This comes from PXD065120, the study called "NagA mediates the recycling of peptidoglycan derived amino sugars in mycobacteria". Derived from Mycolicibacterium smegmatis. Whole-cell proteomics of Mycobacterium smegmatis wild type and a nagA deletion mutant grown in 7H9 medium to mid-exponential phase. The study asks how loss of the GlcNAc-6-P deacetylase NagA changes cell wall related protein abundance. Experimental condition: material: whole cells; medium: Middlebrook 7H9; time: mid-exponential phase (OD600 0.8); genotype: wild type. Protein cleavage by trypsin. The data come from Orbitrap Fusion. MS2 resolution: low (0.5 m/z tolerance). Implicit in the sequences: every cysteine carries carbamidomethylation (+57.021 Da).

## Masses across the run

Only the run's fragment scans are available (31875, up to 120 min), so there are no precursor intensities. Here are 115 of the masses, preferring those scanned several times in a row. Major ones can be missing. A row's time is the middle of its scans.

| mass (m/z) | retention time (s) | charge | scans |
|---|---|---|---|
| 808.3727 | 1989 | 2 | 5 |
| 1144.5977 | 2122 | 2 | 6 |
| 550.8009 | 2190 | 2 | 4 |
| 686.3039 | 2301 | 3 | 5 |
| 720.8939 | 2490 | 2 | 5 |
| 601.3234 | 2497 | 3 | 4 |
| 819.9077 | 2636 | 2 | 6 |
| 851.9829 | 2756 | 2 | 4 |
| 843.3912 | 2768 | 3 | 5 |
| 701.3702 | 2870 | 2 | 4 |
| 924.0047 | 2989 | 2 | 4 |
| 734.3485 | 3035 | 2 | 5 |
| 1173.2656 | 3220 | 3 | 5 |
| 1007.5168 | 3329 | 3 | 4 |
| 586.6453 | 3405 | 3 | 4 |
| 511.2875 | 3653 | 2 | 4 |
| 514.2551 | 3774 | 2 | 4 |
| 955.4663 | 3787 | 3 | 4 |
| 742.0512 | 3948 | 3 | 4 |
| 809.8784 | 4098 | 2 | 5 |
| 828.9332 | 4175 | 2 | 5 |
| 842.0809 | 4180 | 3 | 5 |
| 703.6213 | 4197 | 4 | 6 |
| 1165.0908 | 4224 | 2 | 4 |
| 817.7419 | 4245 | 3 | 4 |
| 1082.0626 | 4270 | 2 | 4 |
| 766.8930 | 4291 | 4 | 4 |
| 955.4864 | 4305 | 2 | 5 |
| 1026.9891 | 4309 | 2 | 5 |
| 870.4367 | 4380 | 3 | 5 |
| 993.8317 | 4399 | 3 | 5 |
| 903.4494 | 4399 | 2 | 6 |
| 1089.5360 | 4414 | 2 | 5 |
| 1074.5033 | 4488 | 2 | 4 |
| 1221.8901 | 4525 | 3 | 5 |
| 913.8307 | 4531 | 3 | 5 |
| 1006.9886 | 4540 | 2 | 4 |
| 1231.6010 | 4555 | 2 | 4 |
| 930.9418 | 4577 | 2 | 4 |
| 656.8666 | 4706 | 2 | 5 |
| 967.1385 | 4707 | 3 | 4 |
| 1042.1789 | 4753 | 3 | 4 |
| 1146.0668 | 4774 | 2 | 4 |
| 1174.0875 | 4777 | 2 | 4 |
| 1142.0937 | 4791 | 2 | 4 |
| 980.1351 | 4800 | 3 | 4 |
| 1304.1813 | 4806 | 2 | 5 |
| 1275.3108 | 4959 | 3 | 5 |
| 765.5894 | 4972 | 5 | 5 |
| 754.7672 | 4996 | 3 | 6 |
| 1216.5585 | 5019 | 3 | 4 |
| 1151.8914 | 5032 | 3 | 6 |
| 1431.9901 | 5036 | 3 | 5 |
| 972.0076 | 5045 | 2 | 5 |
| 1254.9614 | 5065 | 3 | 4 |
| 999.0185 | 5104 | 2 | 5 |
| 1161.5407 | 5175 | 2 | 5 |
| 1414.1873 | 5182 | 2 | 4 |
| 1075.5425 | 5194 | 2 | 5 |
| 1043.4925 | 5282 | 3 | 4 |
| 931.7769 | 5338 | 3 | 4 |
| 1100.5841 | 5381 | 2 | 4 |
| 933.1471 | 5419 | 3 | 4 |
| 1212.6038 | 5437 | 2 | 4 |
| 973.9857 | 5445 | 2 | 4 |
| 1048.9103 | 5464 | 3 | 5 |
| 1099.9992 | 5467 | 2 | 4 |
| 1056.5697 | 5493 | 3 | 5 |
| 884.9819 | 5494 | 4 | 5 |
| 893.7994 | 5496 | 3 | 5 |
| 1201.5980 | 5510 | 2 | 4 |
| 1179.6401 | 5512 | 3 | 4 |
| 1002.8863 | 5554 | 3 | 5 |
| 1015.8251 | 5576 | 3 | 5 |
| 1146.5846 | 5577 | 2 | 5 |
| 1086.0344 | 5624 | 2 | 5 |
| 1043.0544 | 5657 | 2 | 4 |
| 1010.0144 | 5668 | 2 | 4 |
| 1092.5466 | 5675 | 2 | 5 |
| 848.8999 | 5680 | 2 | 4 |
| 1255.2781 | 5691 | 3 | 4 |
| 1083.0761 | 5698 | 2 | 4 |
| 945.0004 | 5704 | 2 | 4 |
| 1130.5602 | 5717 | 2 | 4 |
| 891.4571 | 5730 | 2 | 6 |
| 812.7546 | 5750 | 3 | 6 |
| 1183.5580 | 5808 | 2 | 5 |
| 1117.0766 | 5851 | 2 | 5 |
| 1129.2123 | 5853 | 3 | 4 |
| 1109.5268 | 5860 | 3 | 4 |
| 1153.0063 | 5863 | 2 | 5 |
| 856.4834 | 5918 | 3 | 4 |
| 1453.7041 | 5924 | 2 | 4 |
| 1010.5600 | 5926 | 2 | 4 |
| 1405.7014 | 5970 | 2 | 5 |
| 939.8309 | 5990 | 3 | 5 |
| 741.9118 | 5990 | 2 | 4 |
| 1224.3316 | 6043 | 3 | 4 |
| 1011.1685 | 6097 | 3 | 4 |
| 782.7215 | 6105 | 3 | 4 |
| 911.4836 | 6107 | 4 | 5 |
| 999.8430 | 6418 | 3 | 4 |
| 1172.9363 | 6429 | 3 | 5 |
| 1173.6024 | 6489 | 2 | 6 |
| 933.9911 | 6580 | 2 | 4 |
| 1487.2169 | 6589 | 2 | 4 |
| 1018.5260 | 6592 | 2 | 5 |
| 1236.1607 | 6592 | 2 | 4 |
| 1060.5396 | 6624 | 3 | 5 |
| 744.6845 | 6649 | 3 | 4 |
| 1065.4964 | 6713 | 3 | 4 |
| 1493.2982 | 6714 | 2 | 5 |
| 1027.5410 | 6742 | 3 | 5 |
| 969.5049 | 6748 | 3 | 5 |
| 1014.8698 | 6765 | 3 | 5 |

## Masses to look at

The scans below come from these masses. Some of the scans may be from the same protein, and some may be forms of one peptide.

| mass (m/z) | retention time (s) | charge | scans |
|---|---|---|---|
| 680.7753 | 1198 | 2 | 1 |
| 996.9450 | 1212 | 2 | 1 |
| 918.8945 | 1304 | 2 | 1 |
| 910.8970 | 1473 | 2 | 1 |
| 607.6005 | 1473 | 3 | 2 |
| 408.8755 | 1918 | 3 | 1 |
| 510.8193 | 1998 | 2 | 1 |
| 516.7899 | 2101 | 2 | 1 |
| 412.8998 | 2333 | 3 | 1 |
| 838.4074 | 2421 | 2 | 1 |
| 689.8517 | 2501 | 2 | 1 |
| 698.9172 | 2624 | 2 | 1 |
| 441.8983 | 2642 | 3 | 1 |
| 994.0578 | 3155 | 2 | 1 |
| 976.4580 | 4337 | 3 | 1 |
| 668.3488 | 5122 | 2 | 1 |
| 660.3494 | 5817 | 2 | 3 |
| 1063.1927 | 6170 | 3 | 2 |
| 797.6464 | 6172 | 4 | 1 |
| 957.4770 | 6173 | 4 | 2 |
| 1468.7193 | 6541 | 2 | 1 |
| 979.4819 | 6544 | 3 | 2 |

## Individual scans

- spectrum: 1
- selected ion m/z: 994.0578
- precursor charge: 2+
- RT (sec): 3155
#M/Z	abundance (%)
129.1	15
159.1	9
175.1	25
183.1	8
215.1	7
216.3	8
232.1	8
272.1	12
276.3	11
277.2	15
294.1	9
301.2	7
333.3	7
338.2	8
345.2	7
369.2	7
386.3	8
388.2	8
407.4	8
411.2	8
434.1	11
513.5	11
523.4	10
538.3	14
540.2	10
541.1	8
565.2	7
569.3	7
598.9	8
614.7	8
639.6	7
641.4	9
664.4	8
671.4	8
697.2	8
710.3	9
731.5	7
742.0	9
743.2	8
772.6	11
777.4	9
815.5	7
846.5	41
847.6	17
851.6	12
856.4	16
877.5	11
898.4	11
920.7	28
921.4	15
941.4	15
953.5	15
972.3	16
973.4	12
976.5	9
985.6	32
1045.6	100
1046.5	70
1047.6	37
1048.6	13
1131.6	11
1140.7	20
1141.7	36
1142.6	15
Fragment matches:
175.1,y1
232.1,y2
333.3,y3
434.1,y4
856.4,y8
985.6,y9
1141.7,y11
294.1,b2
407.4,b3
731.5,b6
846.5,b7
1131.6,b10
664.4,b12^2+
777.4,b14^2+
215.1,y2-17
276.3,b2-18
277.2,b2-17
847.6,b7 13C
1142.6,y11 13C
Match: HRIPLNDVGEPVLITTGR 99%
Protein: Precorrin-6A synthase (Deacetylating) (cobF, A0R3P7)

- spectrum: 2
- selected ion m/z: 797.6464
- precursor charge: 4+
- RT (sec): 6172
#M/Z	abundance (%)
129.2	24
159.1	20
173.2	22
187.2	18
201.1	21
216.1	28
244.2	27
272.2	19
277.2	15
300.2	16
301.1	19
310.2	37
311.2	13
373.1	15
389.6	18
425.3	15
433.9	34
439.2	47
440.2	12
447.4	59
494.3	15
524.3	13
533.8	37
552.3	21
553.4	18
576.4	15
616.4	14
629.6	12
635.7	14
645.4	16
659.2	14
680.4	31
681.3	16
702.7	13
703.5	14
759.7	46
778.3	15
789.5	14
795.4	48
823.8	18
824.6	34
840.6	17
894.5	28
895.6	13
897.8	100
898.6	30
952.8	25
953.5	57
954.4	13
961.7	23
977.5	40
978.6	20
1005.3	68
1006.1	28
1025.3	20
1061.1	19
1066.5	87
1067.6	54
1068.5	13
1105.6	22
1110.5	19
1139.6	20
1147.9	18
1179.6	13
Fragment matches:
310.2,y2
447.4,y3
840.6,y6
977.5,y7
1105.6,y8
645.4,y10^2+
759.7,y12^2+
897.8,y14^2+
961.7,y15^2+
1005.3,y16^2+
1147.9,y19^2+
439.2,b3
552.3,b4
680.4,b5
795.4,b6
894.5,b7
1066.5,b9
533.8,b9^2+
1179.6,b10
129.2,y1-18
778.3,b6-17
524.3,a4
159.1,W immonium
440.2,b3 13C
681.3,b5 13C
895.6,b7 13C
978.6,y7 13C
1067.6,b9 13C
Match: WDHIQDVGDISQFELDAIKHFFVHYK 99%
Protein: Inorganic pyrophosphatase (ppa, A0R597)

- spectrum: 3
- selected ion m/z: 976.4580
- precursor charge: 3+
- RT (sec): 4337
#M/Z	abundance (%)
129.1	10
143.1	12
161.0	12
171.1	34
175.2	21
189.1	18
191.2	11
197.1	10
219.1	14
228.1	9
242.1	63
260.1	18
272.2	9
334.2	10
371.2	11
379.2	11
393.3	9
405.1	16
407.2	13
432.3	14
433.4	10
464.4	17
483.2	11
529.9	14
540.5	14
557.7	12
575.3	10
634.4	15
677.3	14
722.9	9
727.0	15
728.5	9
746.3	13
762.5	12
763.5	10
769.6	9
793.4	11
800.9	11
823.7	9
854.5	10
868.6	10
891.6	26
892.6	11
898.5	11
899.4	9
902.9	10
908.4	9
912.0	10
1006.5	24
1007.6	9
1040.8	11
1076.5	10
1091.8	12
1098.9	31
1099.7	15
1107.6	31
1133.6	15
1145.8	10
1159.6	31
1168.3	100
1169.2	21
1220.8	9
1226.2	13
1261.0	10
Fragment matches:
175.2,y1
464.4,y4
634.4,y6
762.5,y7
891.6,y8
1006.5,y9
1107.6,y10
1220.8,y11
898.5,y16^2+
1040.8,y18^2+
1168.3,y21^2+
189.1,b2
260.1,b3
407.2,b4
854.5,b16^2+
171.1,b2-18
242.1,b3-18
575.3,b6-18
161.0,a2
379.2,a4
892.6,y8 13C
1007.6,y9 13C
Match: STAFADPASHFHSYSTLTDEQAVFAAR 99%
Protein: Pantothenate kinase (coaA, A0R2V9)

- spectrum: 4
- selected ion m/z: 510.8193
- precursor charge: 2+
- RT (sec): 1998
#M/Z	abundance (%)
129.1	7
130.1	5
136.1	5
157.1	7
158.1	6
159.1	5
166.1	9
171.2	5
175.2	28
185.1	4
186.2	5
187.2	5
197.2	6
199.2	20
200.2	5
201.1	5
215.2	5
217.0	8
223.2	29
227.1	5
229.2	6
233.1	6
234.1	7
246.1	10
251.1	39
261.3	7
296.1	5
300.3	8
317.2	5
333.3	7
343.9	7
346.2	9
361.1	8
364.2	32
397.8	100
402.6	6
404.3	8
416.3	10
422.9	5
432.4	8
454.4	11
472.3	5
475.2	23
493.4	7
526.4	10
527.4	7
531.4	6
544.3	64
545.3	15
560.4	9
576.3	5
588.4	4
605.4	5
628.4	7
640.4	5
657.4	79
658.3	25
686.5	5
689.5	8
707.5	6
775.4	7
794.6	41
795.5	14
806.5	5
Fragment matches:
175.2,y1
246.1,y2
317.2,y3
416.3,y4
544.3,y5
657.4,y6
794.6,y7
397.8,y7^2+
454.4,y8^2+
227.1,b2
364.2,b3
605.4,b5
775.4,b7
157.1,y1-18
229.2,y2-17
300.3,y3-17
640.4,y6-17
346.2,b3-18
588.4,b5-17
686.5,b6-18
199.2,a2
545.3,y5 13C
658.3,y6 13C
795.5,y7 13C
Match: LIHLQVAAR 99%
Protein: Pantothenate kinase (coaA, A0R2V9)

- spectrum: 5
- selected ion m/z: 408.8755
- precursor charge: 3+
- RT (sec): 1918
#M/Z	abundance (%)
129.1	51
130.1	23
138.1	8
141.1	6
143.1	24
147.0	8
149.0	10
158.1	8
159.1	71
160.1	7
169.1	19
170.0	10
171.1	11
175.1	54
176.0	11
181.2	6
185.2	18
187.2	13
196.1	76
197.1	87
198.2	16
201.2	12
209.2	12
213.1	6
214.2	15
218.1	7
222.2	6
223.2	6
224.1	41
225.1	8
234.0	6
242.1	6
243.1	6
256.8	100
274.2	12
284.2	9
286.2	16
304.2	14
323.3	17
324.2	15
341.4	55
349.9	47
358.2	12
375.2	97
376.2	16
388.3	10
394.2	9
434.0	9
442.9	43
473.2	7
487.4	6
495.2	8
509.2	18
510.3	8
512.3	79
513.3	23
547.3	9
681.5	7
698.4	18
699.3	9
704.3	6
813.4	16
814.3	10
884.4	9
Fragment matches:
175.1,y1
304.2,y2
375.2,y3
512.3,y4
256.8,y4^2+
698.4,y5
349.9,y5^2+
813.4,y6
884.4,y7
442.9,y7^2+
242.1,b2
341.4,b3
158.1,y1-17
286.2,y2-18
358.2,y3-17
495.2,y4-17
224.1,b2-18
394.2,b4-18
509.2,b5-18
214.2,a2
159.1,W immonium
376.2,y3 13C
510.3,b5-18 13C
513.3,y4 13C
699.3,y5 13C
814.3,y6 13C
Match: QIVADWHAER 99%
Protein: Precorrin-6A synthase (Deacetylating) (cobF, A0R3P7)

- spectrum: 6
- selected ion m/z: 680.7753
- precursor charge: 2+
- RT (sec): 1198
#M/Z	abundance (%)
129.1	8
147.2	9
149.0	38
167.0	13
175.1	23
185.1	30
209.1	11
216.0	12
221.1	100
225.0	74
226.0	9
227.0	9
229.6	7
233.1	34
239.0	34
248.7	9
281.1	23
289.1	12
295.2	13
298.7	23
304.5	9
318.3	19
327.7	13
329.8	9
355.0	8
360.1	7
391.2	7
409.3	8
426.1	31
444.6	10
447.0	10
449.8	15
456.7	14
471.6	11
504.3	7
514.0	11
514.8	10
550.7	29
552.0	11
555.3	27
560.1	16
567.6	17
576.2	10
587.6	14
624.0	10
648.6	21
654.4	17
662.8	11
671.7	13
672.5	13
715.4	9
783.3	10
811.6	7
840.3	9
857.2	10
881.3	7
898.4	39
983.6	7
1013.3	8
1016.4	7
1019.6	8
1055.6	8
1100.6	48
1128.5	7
Fragment matches:
175.1,y1
289.1,y2
426.1,y3
555.3,y4
654.4,y5
327.7,y5^2+
783.3,y6
898.4,y7
449.8,y7^2+
1013.3,y8
1100.6,y9
550.7,y9^2+
409.3,y3-17
881.3,y7-17
560.1,b5-18
233.1,a2
671.7,precursor-18^2+
Match: EMSDDEVEHNR 99%
Protein: Siderophore binding protein (MSMEG_5191, A0R2Q0)

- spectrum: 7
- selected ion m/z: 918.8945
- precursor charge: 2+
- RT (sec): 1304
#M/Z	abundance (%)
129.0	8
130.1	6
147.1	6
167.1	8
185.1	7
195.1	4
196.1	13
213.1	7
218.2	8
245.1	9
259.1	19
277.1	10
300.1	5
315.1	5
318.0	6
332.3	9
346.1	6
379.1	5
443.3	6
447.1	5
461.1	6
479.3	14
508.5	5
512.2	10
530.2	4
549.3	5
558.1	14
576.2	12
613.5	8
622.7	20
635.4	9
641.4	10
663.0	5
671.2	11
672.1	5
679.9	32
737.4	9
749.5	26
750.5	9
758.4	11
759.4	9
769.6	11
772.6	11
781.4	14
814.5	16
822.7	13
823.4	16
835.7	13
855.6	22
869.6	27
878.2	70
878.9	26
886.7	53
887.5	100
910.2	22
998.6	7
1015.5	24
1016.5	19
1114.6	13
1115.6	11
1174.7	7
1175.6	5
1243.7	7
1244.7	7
Fragment matches:
147.1,y1
218.2,y2
332.3,y3
635.4,y5
749.5,y6
886.7,y7
1015.5,y8
508.5,y8^2+
1114.6,y9
558.1,y9^2+
1243.7,y10
622.7,y10^2+
737.4,y12^2+
277.1,b2
129.0,y1-18
315.1,y3-17
869.6,y7-17
998.6,y8-17
613.5,y10-18^2+
259.1,b2-18
346.1,b3-18
461.1,b4-18
576.2,b5-18
479.3,b4 or y4
679.9,y11^2+ or b11^2+
910.2,precursor-18^2+
750.5,y6 13C
1016.5,y8 13C
1115.6,y9 13C
1244.7,y10 13C
Match: EM[+15.9949]SDDEVEHNRFNAK 99%
Protein: Siderophore binding protein (MSMEG_5191, A0R2Q0)

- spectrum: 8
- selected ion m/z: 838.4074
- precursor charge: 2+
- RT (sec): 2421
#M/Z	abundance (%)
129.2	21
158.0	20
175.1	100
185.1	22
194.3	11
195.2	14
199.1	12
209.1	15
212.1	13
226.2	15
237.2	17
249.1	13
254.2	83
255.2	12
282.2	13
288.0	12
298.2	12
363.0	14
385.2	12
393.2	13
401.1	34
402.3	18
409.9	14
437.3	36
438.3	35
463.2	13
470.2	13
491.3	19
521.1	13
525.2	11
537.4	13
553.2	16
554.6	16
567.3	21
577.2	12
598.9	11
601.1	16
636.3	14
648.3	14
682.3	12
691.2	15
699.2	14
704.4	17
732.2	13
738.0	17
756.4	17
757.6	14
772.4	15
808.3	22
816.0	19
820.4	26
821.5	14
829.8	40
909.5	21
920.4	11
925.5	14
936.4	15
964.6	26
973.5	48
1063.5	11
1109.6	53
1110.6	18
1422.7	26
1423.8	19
Fragment matches:
175.1,y1
437.3,y3
925.5,y7
463.2,y7^2+
1109.6,y9
1422.7,y12
254.2,b2
567.3,b5
237.2,b2-17
226.2,a2
636.3,a6
829.8,precursor-18^2+
1423.8,y12 13C
Match: PRPSEPSPYVEFDR 99%
Protein: Pantothenate kinase (coaA, A0R2V9)

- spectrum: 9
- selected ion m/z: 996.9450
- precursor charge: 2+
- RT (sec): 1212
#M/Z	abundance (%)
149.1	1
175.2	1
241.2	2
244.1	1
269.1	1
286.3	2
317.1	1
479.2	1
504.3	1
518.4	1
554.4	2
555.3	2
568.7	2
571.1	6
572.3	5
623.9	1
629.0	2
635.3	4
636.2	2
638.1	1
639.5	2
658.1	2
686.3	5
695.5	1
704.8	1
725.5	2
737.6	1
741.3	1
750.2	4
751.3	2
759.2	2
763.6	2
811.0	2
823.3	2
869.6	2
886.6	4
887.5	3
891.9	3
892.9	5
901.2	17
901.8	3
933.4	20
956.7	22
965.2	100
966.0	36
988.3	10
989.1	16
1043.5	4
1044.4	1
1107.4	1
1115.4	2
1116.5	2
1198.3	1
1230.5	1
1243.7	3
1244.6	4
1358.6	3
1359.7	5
Fragment matches:
886.6,y7
1243.7,y10
750.2,b6
1244.6,b10
869.6,y7-17
988.3,precursor-18^2+
751.3,b6 13C
887.5,y7 13C
Match: REM[+15.9949]SDDEVEHNRFNAK 90%
Protein: Siderophore binding protein (MSMEG_5191, A0R2Q0)

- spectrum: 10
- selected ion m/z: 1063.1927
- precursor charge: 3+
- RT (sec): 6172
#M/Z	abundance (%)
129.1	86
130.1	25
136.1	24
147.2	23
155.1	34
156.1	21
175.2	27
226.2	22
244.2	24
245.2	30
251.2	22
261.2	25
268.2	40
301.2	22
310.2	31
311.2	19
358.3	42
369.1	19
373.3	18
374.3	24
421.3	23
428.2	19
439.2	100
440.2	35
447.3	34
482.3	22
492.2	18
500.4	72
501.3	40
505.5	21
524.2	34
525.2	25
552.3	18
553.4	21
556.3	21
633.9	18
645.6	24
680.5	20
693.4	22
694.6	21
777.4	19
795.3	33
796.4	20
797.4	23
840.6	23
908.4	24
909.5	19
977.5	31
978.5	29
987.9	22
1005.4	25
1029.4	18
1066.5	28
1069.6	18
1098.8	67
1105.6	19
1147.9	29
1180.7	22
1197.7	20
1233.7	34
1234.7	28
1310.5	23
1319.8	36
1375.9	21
Same neutral mass as scan 2, at another charge and at about the same time. The peaks in common include that scan's y2, y3, y6, y7, y8, y10^2+, y16^2+ and y19^2+.
Fragment matches:
147.2,y1
310.2,y2
447.3,y3
693.4,y5
840.6,y6
977.5,y7
1105.6,y8
553.4,y8^2+
645.6,y10^2+
1005.4,y16^2+
1147.9,y19^2+
439.2,b3
552.3,b4
680.5,b5
795.3,b6
1066.5,b9
633.9,b11^2+
129.1,y1-18
777.4,b6-18
136.1,Y immonium
440.2,b3 13C
796.4,b6 13C
Match: WDHIQDVGDISQFELDAIKHFFVHYK 99%
Protein: Inorganic pyrophosphatase (ppa, A0R597)

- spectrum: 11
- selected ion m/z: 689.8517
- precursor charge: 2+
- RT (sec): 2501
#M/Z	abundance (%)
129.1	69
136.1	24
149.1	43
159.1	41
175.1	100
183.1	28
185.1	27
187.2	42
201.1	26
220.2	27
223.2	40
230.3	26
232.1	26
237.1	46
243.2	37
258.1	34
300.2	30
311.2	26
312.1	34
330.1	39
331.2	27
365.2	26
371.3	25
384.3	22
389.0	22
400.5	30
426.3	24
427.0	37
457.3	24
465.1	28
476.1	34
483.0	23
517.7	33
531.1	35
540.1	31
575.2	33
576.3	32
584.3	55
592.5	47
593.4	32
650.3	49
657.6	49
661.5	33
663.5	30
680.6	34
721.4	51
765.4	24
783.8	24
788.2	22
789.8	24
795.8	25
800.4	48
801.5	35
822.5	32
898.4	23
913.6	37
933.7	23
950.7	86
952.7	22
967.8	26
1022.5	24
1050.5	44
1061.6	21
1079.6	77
Fragment matches:
175.1,y1
650.3,y5
721.4,y6
822.5,y7
950.7,y9
476.1,y9^2+
1079.6,y10
187.2,b2
300.2,b3
1061.6,y10-18
159.1,a2
680.6,precursor-18^2+
Match: DAIEGATAFAEKR 99%
Protein: Carnitinyl-CoA dehydratase (MSMEG_2227, A0QUJ1)

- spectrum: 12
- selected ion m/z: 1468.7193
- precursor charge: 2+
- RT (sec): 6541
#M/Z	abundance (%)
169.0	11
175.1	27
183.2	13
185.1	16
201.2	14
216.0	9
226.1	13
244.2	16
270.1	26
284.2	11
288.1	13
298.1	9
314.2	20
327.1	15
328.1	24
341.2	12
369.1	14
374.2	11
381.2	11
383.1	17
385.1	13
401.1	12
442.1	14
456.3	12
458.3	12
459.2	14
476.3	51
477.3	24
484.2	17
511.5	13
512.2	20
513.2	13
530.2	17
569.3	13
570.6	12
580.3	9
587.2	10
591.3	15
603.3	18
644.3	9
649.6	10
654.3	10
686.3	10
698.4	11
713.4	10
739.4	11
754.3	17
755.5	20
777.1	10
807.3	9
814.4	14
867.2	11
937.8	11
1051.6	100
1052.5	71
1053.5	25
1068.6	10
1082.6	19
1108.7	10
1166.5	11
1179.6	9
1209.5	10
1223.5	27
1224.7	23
Fragment matches:
175.1,y1
288.1,y2
476.3,y4
591.3,y5
754.3,y6
1051.6,y9
1166.5,y10
1223.5,y11
185.1,b2
314.2,b3
401.1,b4
530.2,b5
1068.6,b11
270.1,y2-18
458.3,y4-18
459.2,y4-17
383.1,b4-18
512.2,b5-18
1052.5,y9 13C
1224.7,y11 13C
Match: AIESELGPDGVGAFLAWGDPSLYDSTLR 99%
Protein: Precorrin-6A synthase (Deacetylating) (cobF, A0R3P7)

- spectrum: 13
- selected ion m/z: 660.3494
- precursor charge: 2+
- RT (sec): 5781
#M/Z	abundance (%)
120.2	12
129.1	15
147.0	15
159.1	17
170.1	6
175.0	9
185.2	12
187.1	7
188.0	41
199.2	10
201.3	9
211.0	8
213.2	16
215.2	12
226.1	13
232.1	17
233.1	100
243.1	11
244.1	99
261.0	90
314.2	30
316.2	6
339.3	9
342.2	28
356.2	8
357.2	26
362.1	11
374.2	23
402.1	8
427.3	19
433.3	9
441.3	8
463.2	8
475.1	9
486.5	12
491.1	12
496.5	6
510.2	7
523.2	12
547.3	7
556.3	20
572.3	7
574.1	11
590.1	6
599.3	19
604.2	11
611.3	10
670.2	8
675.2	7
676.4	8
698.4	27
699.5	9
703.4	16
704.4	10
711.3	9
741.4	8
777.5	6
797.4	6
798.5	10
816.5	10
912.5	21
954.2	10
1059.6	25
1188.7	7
Fragment matches:
147.0,y1
244.1,y2
357.2,y3
599.3,y5
698.4,y6
797.4,y7
912.5,y8
1059.6,y9
1188.7,y10
261.0,b2
523.2,b4
129.1,y1-18
226.1,y2-18
339.3,y3-18
243.1,b2-18
604.2,b5-18
703.4,b6-18
233.1,a2
699.5,y6 13C
Match: MEFDVVIEIPK 99%
Protein: Inorganic pyrophosphatase (ppa, A0R597)

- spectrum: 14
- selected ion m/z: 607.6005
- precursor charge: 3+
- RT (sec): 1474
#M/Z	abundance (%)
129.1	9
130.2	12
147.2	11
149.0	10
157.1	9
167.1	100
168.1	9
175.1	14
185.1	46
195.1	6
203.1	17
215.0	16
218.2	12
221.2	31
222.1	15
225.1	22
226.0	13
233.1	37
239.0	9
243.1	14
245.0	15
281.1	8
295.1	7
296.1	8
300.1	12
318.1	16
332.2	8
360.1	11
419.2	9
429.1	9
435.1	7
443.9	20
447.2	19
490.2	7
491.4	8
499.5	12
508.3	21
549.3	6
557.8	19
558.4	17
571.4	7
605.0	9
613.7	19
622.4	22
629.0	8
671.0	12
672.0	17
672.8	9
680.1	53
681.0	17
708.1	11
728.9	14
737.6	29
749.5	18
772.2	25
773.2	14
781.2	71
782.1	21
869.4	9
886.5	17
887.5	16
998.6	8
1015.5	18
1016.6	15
Compared with scan 7, the neutral mass is about 15.99 Da lighter. Recurring here: scan 7's y3, y6, y7, y8, y8^2+, y9^2+, y10^2+ and y12^2+.
Fragment matches:
147.2,y1
218.2,y2
332.2,y3
167.1,y3^2+
749.5,y6
886.5,y7
443.9,y7^2+
1015.5,y8
508.3,y8^2+
557.8,y9^2+
622.4,y10^2+
680.1,y11^2+
737.6,y12^2+
781.2,y13^2+
672.0,b11^2+
129.1,y1-18
130.2,y1-17
998.6,y8-17
243.1,b2-18
233.1,a2
Match: EMSDDEVEHNRFNAK 99%
Protein: Siderophore binding protein (MSMEG_5191, A0R2Q0)

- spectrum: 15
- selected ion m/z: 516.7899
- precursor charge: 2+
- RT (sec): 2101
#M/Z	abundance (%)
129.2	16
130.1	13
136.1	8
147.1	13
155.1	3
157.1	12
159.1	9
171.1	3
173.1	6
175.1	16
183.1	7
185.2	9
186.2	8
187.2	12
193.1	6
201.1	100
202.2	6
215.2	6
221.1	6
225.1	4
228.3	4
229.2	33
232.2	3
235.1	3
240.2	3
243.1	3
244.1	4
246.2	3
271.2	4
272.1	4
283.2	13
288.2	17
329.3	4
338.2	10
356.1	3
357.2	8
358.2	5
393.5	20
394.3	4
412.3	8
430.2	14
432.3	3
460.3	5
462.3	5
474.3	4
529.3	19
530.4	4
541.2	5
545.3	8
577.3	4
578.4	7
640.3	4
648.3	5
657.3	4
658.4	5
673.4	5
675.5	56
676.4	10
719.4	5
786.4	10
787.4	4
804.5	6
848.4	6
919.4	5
Fragment matches:
147.1,y1
246.2,y2
578.4,y5
675.5,y6
338.2,y6^2+
804.5,y7
229.2,b2
358.2,b3
640.3,b6
129.2,y1-18
228.3,y2-18
658.4,y6-17
786.4,y7-18
201.1,a2
676.4,y6 13C
Match: DLEPGKFVK 98%
Protein: Inorganic pyrophosphatase (ppa, A0R597)

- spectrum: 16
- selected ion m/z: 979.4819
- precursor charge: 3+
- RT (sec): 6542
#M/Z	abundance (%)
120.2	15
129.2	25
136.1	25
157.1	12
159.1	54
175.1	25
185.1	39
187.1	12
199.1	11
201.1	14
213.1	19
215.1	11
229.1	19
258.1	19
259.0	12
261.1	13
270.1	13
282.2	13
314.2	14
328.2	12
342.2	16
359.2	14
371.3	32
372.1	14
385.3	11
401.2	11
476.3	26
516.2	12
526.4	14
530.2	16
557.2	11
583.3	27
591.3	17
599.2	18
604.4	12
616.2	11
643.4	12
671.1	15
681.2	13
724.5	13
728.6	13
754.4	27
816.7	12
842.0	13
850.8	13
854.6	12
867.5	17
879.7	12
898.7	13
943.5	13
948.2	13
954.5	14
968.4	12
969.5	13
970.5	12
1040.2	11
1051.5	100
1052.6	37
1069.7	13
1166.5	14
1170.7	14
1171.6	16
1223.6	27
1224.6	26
The same neutral mass as scan 12, in a different charge state and at about the same time. The peaks in common include that scan's b5, y1, y4, y5, y6, y9, y10 and y11.
Fragment matches:
175.1,y1
476.3,y4
591.3,y5
754.4,y6
867.5,y7
954.5,y8
1051.5,y9
526.4,y9^2+
1166.5,y10
1223.6,y11
185.1,b2
314.2,b3
401.2,b4
530.2,b5
643.4,b6
969.5,b10
943.5,b19^2+
371.3,y3-18
157.1,a2 or y1-18
120.2,F immonium
136.1,Y immonium
159.1,W immonium
1052.6,y9 13C
Match: AIESELGPDGVGAFLAWGDPSLYDSTLR 99%
Protein: Precorrin-6A synthase (Deacetylating) (cobF, A0R3P7)

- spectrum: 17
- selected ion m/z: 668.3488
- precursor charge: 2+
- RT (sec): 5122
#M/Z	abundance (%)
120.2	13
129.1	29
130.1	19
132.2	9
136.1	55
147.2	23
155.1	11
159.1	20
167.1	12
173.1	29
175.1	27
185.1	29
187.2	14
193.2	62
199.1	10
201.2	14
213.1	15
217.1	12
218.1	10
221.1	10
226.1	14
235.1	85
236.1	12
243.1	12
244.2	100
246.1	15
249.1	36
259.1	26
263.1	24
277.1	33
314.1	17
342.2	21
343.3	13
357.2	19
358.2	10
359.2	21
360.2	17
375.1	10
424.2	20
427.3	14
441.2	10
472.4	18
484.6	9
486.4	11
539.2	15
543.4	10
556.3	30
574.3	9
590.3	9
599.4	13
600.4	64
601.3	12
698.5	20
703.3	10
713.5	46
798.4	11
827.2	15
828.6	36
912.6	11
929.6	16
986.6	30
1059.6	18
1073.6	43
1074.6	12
Relative to scan 13, this peptide measures about 16.00 Da heavier. The peaks in common include scan 13's y1, y2, y3, y5, y6, y8 and y9. Shifted by that mass: scan 13's b2 to 277.1, b4 to 539.2.
Fragment matches:
147.2,y1
244.2,y2
357.2,y3
486.4,y4
599.4,y5
698.5,y6
912.6,y8
1059.6,y9
277.1,b2
424.2,b3
539.2,b4
129.1,y1-18
226.1,y2-18
259.1,b2-18
249.1,a2
Match: M[+15.9949]EFDVVIEIPK 99%
Protein: Inorganic pyrophosphatase (ppa, A0R597)

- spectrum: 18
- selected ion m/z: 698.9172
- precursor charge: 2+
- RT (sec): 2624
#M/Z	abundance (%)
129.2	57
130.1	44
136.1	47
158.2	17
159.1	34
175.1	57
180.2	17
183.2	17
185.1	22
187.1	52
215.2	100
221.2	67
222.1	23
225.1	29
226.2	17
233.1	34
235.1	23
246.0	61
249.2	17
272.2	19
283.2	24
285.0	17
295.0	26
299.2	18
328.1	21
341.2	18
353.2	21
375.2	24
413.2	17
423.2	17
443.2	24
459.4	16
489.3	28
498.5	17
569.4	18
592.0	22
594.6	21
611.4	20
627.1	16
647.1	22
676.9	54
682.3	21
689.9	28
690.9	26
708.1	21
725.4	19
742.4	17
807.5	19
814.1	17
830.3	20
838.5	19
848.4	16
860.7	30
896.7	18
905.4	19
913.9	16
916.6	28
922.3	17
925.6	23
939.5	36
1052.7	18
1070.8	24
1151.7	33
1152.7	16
Fragment matches:
175.1,y1
246.0,y2
375.2,y3
742.4,y6
592.0,y10^2+
215.2,b2
925.6,b8
1151.7,b10
611.4,y5-17
725.4,y6-17
838.5,y7-17
939.5,y8-17
1052.7,y9-17
187.1,a2
689.9,precursor-18^2+
1152.7,b10 13C
Match: TLIITINRPEAR 99%
Protein: Carnitinyl-CoA dehydratase (MSMEG_2227, A0QUJ1)

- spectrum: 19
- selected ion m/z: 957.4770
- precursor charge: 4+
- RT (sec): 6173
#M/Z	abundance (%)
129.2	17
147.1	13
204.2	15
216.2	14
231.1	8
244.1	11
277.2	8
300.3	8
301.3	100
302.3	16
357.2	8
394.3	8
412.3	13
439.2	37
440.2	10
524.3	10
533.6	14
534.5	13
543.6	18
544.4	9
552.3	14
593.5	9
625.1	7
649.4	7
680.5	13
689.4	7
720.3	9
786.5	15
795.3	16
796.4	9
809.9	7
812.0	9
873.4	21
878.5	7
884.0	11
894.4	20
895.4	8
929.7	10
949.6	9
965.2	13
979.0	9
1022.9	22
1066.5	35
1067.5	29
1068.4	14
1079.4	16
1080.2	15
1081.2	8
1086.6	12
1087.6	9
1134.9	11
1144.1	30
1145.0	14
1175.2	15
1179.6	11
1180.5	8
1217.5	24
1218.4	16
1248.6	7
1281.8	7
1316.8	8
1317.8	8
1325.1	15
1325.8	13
Compared with scan 2, the neutral mass is about 639.32 Da heavier. The peaks in common include scan 2's b3, b4, b5, b6, b7, b9 and b10. Moved by the same mass, divided by the ion's charge: that scan's y2 to 949.6 (y8 here), y3 to 1086.6 (y9 here), y10^2+ to 965.2 (y16^2+ here), y12^2+ to 1079.4 (y18^2+ here), y14^2+ to 1217.5 (y20^2+ here).
Fragment matches:
147.1,y1
204.2,y2
301.3,y3
786.5,y7
949.6,y8
1086.6,y9
593.5,y10^2+
929.7,y15^2+
965.2,y16^2+
1022.9,y17^2+
1079.4,y18^2+
1144.1,y19^2+
1217.5,y20^2+
812.0,y20^3+
1325.1,y22^2+
439.2,b3
552.3,b4
680.5,b5
795.3,b6
894.4,b7
1066.5,b9
1179.6,b10
129.2,y1-18
412.3,y4-18
524.3,a4
440.2,b3 13C
796.4,b6 13C
895.4,b7 13C
1067.5,b9 13C
1087.6,y9 13C
1180.5,b10 13C
Match: WDHIQDVGDISQFELDAIKHFFVHYKDLEPGK 98%
Protein: Inorganic pyrophosphatase (ppa, A0R597)

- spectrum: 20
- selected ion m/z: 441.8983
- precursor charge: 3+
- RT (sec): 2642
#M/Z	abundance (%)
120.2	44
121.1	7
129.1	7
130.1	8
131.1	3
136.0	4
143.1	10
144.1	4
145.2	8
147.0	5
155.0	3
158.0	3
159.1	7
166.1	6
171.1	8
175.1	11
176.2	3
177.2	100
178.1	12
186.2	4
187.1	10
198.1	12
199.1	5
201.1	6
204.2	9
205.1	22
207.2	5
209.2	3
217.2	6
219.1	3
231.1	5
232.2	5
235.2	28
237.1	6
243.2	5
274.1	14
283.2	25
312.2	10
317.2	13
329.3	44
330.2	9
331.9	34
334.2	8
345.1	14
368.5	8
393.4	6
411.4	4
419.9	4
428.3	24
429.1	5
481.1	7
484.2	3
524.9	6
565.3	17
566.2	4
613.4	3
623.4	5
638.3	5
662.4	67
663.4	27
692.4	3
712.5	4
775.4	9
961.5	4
Fragment matches:
175.1,y1
232.2,y2
329.3,y3
428.3,y4
565.3,y5
283.2,y5^2+
662.4,y6
775.4,y7
961.5,y9
524.9,y10^2+
205.1,b2
312.2,y3-17
187.1,b2-18
345.1,b4-18
177.2,a2
331.9,y6^2+ or b7^2+
120.2,F immonium
429.1,y4 13C
663.4,y6 13C
Match: GFASGELPHVPGR 99%
Protein: Carnitinyl-CoA dehydratase (MSMEG_2227, A0QUJ1)

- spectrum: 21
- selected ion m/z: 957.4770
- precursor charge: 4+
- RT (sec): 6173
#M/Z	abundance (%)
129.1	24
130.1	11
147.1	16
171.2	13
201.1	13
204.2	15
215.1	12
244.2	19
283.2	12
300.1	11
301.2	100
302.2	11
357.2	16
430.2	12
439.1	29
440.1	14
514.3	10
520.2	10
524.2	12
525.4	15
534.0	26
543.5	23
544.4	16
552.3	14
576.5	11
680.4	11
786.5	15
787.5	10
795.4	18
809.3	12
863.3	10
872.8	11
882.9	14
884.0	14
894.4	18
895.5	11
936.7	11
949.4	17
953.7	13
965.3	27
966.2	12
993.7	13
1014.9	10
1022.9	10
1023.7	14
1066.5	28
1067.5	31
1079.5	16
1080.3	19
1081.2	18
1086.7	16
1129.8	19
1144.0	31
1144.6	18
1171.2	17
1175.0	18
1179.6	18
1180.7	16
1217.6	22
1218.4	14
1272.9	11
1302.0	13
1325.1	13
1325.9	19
Same precursor as scan 19 and at about the same time. Recurring here: that scan's y3, y7, y8, y9, y16^2+, y17^2+, y18^2+ and y19^2+.
Fragment matches:
147.1,y1
204.2,y2
301.2,y3
430.2,y4
543.5,y5
786.5,y7
949.4,y8
1086.7,y9
965.3,y16^2+
1022.9,y17^2+
1079.5,y18^2+
1144.0,y19^2+
439.1,b3
552.3,b4
680.4,b5
795.4,b6
894.4,b7
1066.5,b9
534.0,b9^2+
1179.6,b10
1175.0,b20^2+
129.1,y1-18
525.4,y5-18
895.5,b7 13C
1180.7,b10 13C
Match: WDHIQDVGDISQFELDAIKHFFVHYKDLEPGK 99%
Protein: Inorganic pyrophosphatase (ppa, A0R597)

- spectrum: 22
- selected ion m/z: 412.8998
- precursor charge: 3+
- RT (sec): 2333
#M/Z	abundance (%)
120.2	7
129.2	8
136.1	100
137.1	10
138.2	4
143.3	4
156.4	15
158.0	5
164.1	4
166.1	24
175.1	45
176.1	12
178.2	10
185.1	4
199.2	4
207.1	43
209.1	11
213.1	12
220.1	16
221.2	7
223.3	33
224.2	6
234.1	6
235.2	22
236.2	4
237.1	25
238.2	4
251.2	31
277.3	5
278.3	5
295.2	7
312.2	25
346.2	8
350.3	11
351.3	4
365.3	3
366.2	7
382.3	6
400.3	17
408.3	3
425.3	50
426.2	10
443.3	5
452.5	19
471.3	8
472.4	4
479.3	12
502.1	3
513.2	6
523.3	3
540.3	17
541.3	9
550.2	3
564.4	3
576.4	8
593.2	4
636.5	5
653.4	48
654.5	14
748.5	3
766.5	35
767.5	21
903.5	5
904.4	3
Fragment matches:
175.1,y1
312.2,y2
425.3,y3
540.3,y4
653.4,y5
766.5,y6
903.5,y7
452.5,y7^2+
235.2,b2
471.3,b4
295.2,y2-17
748.5,y6-18
207.1,a2
136.1,Y immonium
426.2,y3 13C
654.5,y5 13C
767.5,y6 13C
904.4,y7 13C
Match: AYVHLIDLHR 99%
Protein: Siderophore binding protein (MSMEG_5191, A0R2Q0)

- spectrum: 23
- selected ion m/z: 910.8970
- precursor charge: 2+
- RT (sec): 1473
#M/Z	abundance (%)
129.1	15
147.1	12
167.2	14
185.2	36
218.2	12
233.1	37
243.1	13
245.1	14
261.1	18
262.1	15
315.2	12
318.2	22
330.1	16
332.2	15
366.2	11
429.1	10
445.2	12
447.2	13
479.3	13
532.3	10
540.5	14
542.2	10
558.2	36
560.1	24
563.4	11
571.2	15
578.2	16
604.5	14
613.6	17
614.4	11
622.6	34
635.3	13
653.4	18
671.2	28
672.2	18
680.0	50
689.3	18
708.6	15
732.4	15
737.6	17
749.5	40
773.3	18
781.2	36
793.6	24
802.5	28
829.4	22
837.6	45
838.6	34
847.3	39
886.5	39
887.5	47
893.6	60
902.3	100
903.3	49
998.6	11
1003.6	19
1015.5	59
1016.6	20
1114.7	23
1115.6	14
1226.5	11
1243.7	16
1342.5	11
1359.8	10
Same neutral mass as scan 14, at another charge and at about the same time. Shared peaks include scan 14's y6, y7, y8, y9^2+, y10^2+, y11^2+, y12^2+ and y13^2+.
Fragment matches:
147.1,y1
218.2,y2
332.2,y3
479.3,y4
635.3,y5
749.5,y6
886.5,y7
1015.5,y8
1114.7,y9
558.2,y9^2+
1243.7,y10
622.6,y10^2+
680.0,y11^2+
737.6,y12^2+
781.2,y13^2+
261.1,b2
578.2,b5
1342.5,b11
802.5,b13^2+
129.1,y1-18
315.2,y3-17
732.4,y6-17
998.6,y8-17
243.1,b2-18
330.1,b3-18
445.2,b4-18
560.1,b5-18
689.3,b6-18
233.1,a2
902.3,precursor-18^2+
1016.6,y8 13C
1115.6,y9 13C
Match: EMSDDEVEHNRFNAK 99%
Protein: Siderophore binding protein (MSMEG_5191, A0R2Q0)

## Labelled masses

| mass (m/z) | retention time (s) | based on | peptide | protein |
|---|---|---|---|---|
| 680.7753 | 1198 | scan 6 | EMSDDEVEHNR | Siderophore binding protein (A0R2Q0) |
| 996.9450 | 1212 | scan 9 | REM[+15.9949]SDDEVEHNRFNAK | Siderophore binding protein (A0R2Q0) |
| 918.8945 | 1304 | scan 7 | EM[+15.9949]SDDEVEHNRFNAK | Siderophore binding protein (A0R2Q0) |
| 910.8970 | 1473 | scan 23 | EMSDDEVEHNRFNAK | Siderophore binding protein (A0R2Q0) |
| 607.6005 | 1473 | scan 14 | EMSDDEVEHNRFNAK | Siderophore binding protein (A0R2Q0) |
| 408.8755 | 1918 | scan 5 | QIVADWHAER | cobF |
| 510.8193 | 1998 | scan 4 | LIHLQVAAR | coaA |
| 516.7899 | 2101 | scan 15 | DLEPGKFVK | ppa |
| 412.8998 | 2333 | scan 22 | AYVHLIDLHR | Siderophore binding protein (A0R2Q0) |
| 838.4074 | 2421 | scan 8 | PRPSEPSPYVEFDR | coaA |
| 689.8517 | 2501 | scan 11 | DAIEGATAFAEKR | Carnitinyl-CoA dehydratase (A0QUJ1) |
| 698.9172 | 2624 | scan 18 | TLIITINRPEAR | Carnitinyl-CoA dehydratase (A0QUJ1) |
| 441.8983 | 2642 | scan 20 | GFASGELPHVPGR | Carnitinyl-CoA dehydratase (A0QUJ1) |
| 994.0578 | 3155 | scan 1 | HRIPLNDVGEPVLITTGR | cobF |
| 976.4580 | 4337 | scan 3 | STAFADPASHFHSYSTLTDEQAVFAAR | coaA |
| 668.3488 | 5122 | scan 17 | M[+15.9949]EFDVVIEIPK | ppa |
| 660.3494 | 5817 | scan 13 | MEFDVVIEIPK | ppa |
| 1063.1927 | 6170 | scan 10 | WDHIQDVGDISQFELDAIKHFFVHYK | ppa |
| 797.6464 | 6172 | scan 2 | WDHIQDVGDISQFELDAIKHFFVHYK | ppa |
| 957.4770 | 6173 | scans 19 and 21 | WDHIQDVGDISQFELDAIKHFFVHYKDLEPGK | ppa |
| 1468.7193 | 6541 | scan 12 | AIESELGPDGVGAFLAWGDPSLYDSTLR | cobF |
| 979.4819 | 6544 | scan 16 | AIESELGPDGVGAFLAWGDPSLYDSTLR | cobF |

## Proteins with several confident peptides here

- Scans 1, 5, 12 and 16: 3 peptides of Precorrin-6A synthase (Deacetylating) (cobF, A0R3P7). These scans cover residues 78-87, 94-121 and 150-167 of its 246 residues.
- Scans 2, 10, 13, 15, 17, 19 and 21: 4 peptides of Inorganic pyrophosphatase (ppa, A0R597). These scans cover residues 1-11 and 102-136 of its 162 residues.
- Scans 3, 4 and 8: 3 peptides of Pantothenate kinase (coaA, A0R2V9). These scans cover residues 2-15, 59-67 and 244-270 of its 312 residues.
- Scans 6, 7, 9, 14, 22 and 23: 4 peptides of Siderophore binding protein (MSMEG_5191, A0R2Q0). These scans cover residues 145-170 of its 173 residues.
- Scans 11, 18 and 20: 3 peptides of Carnitinyl-CoA dehydratase (MSMEG_2227, A0QUJ1). These scans cover residues 14-25, 69-81 and 235-247 of its 254 residues.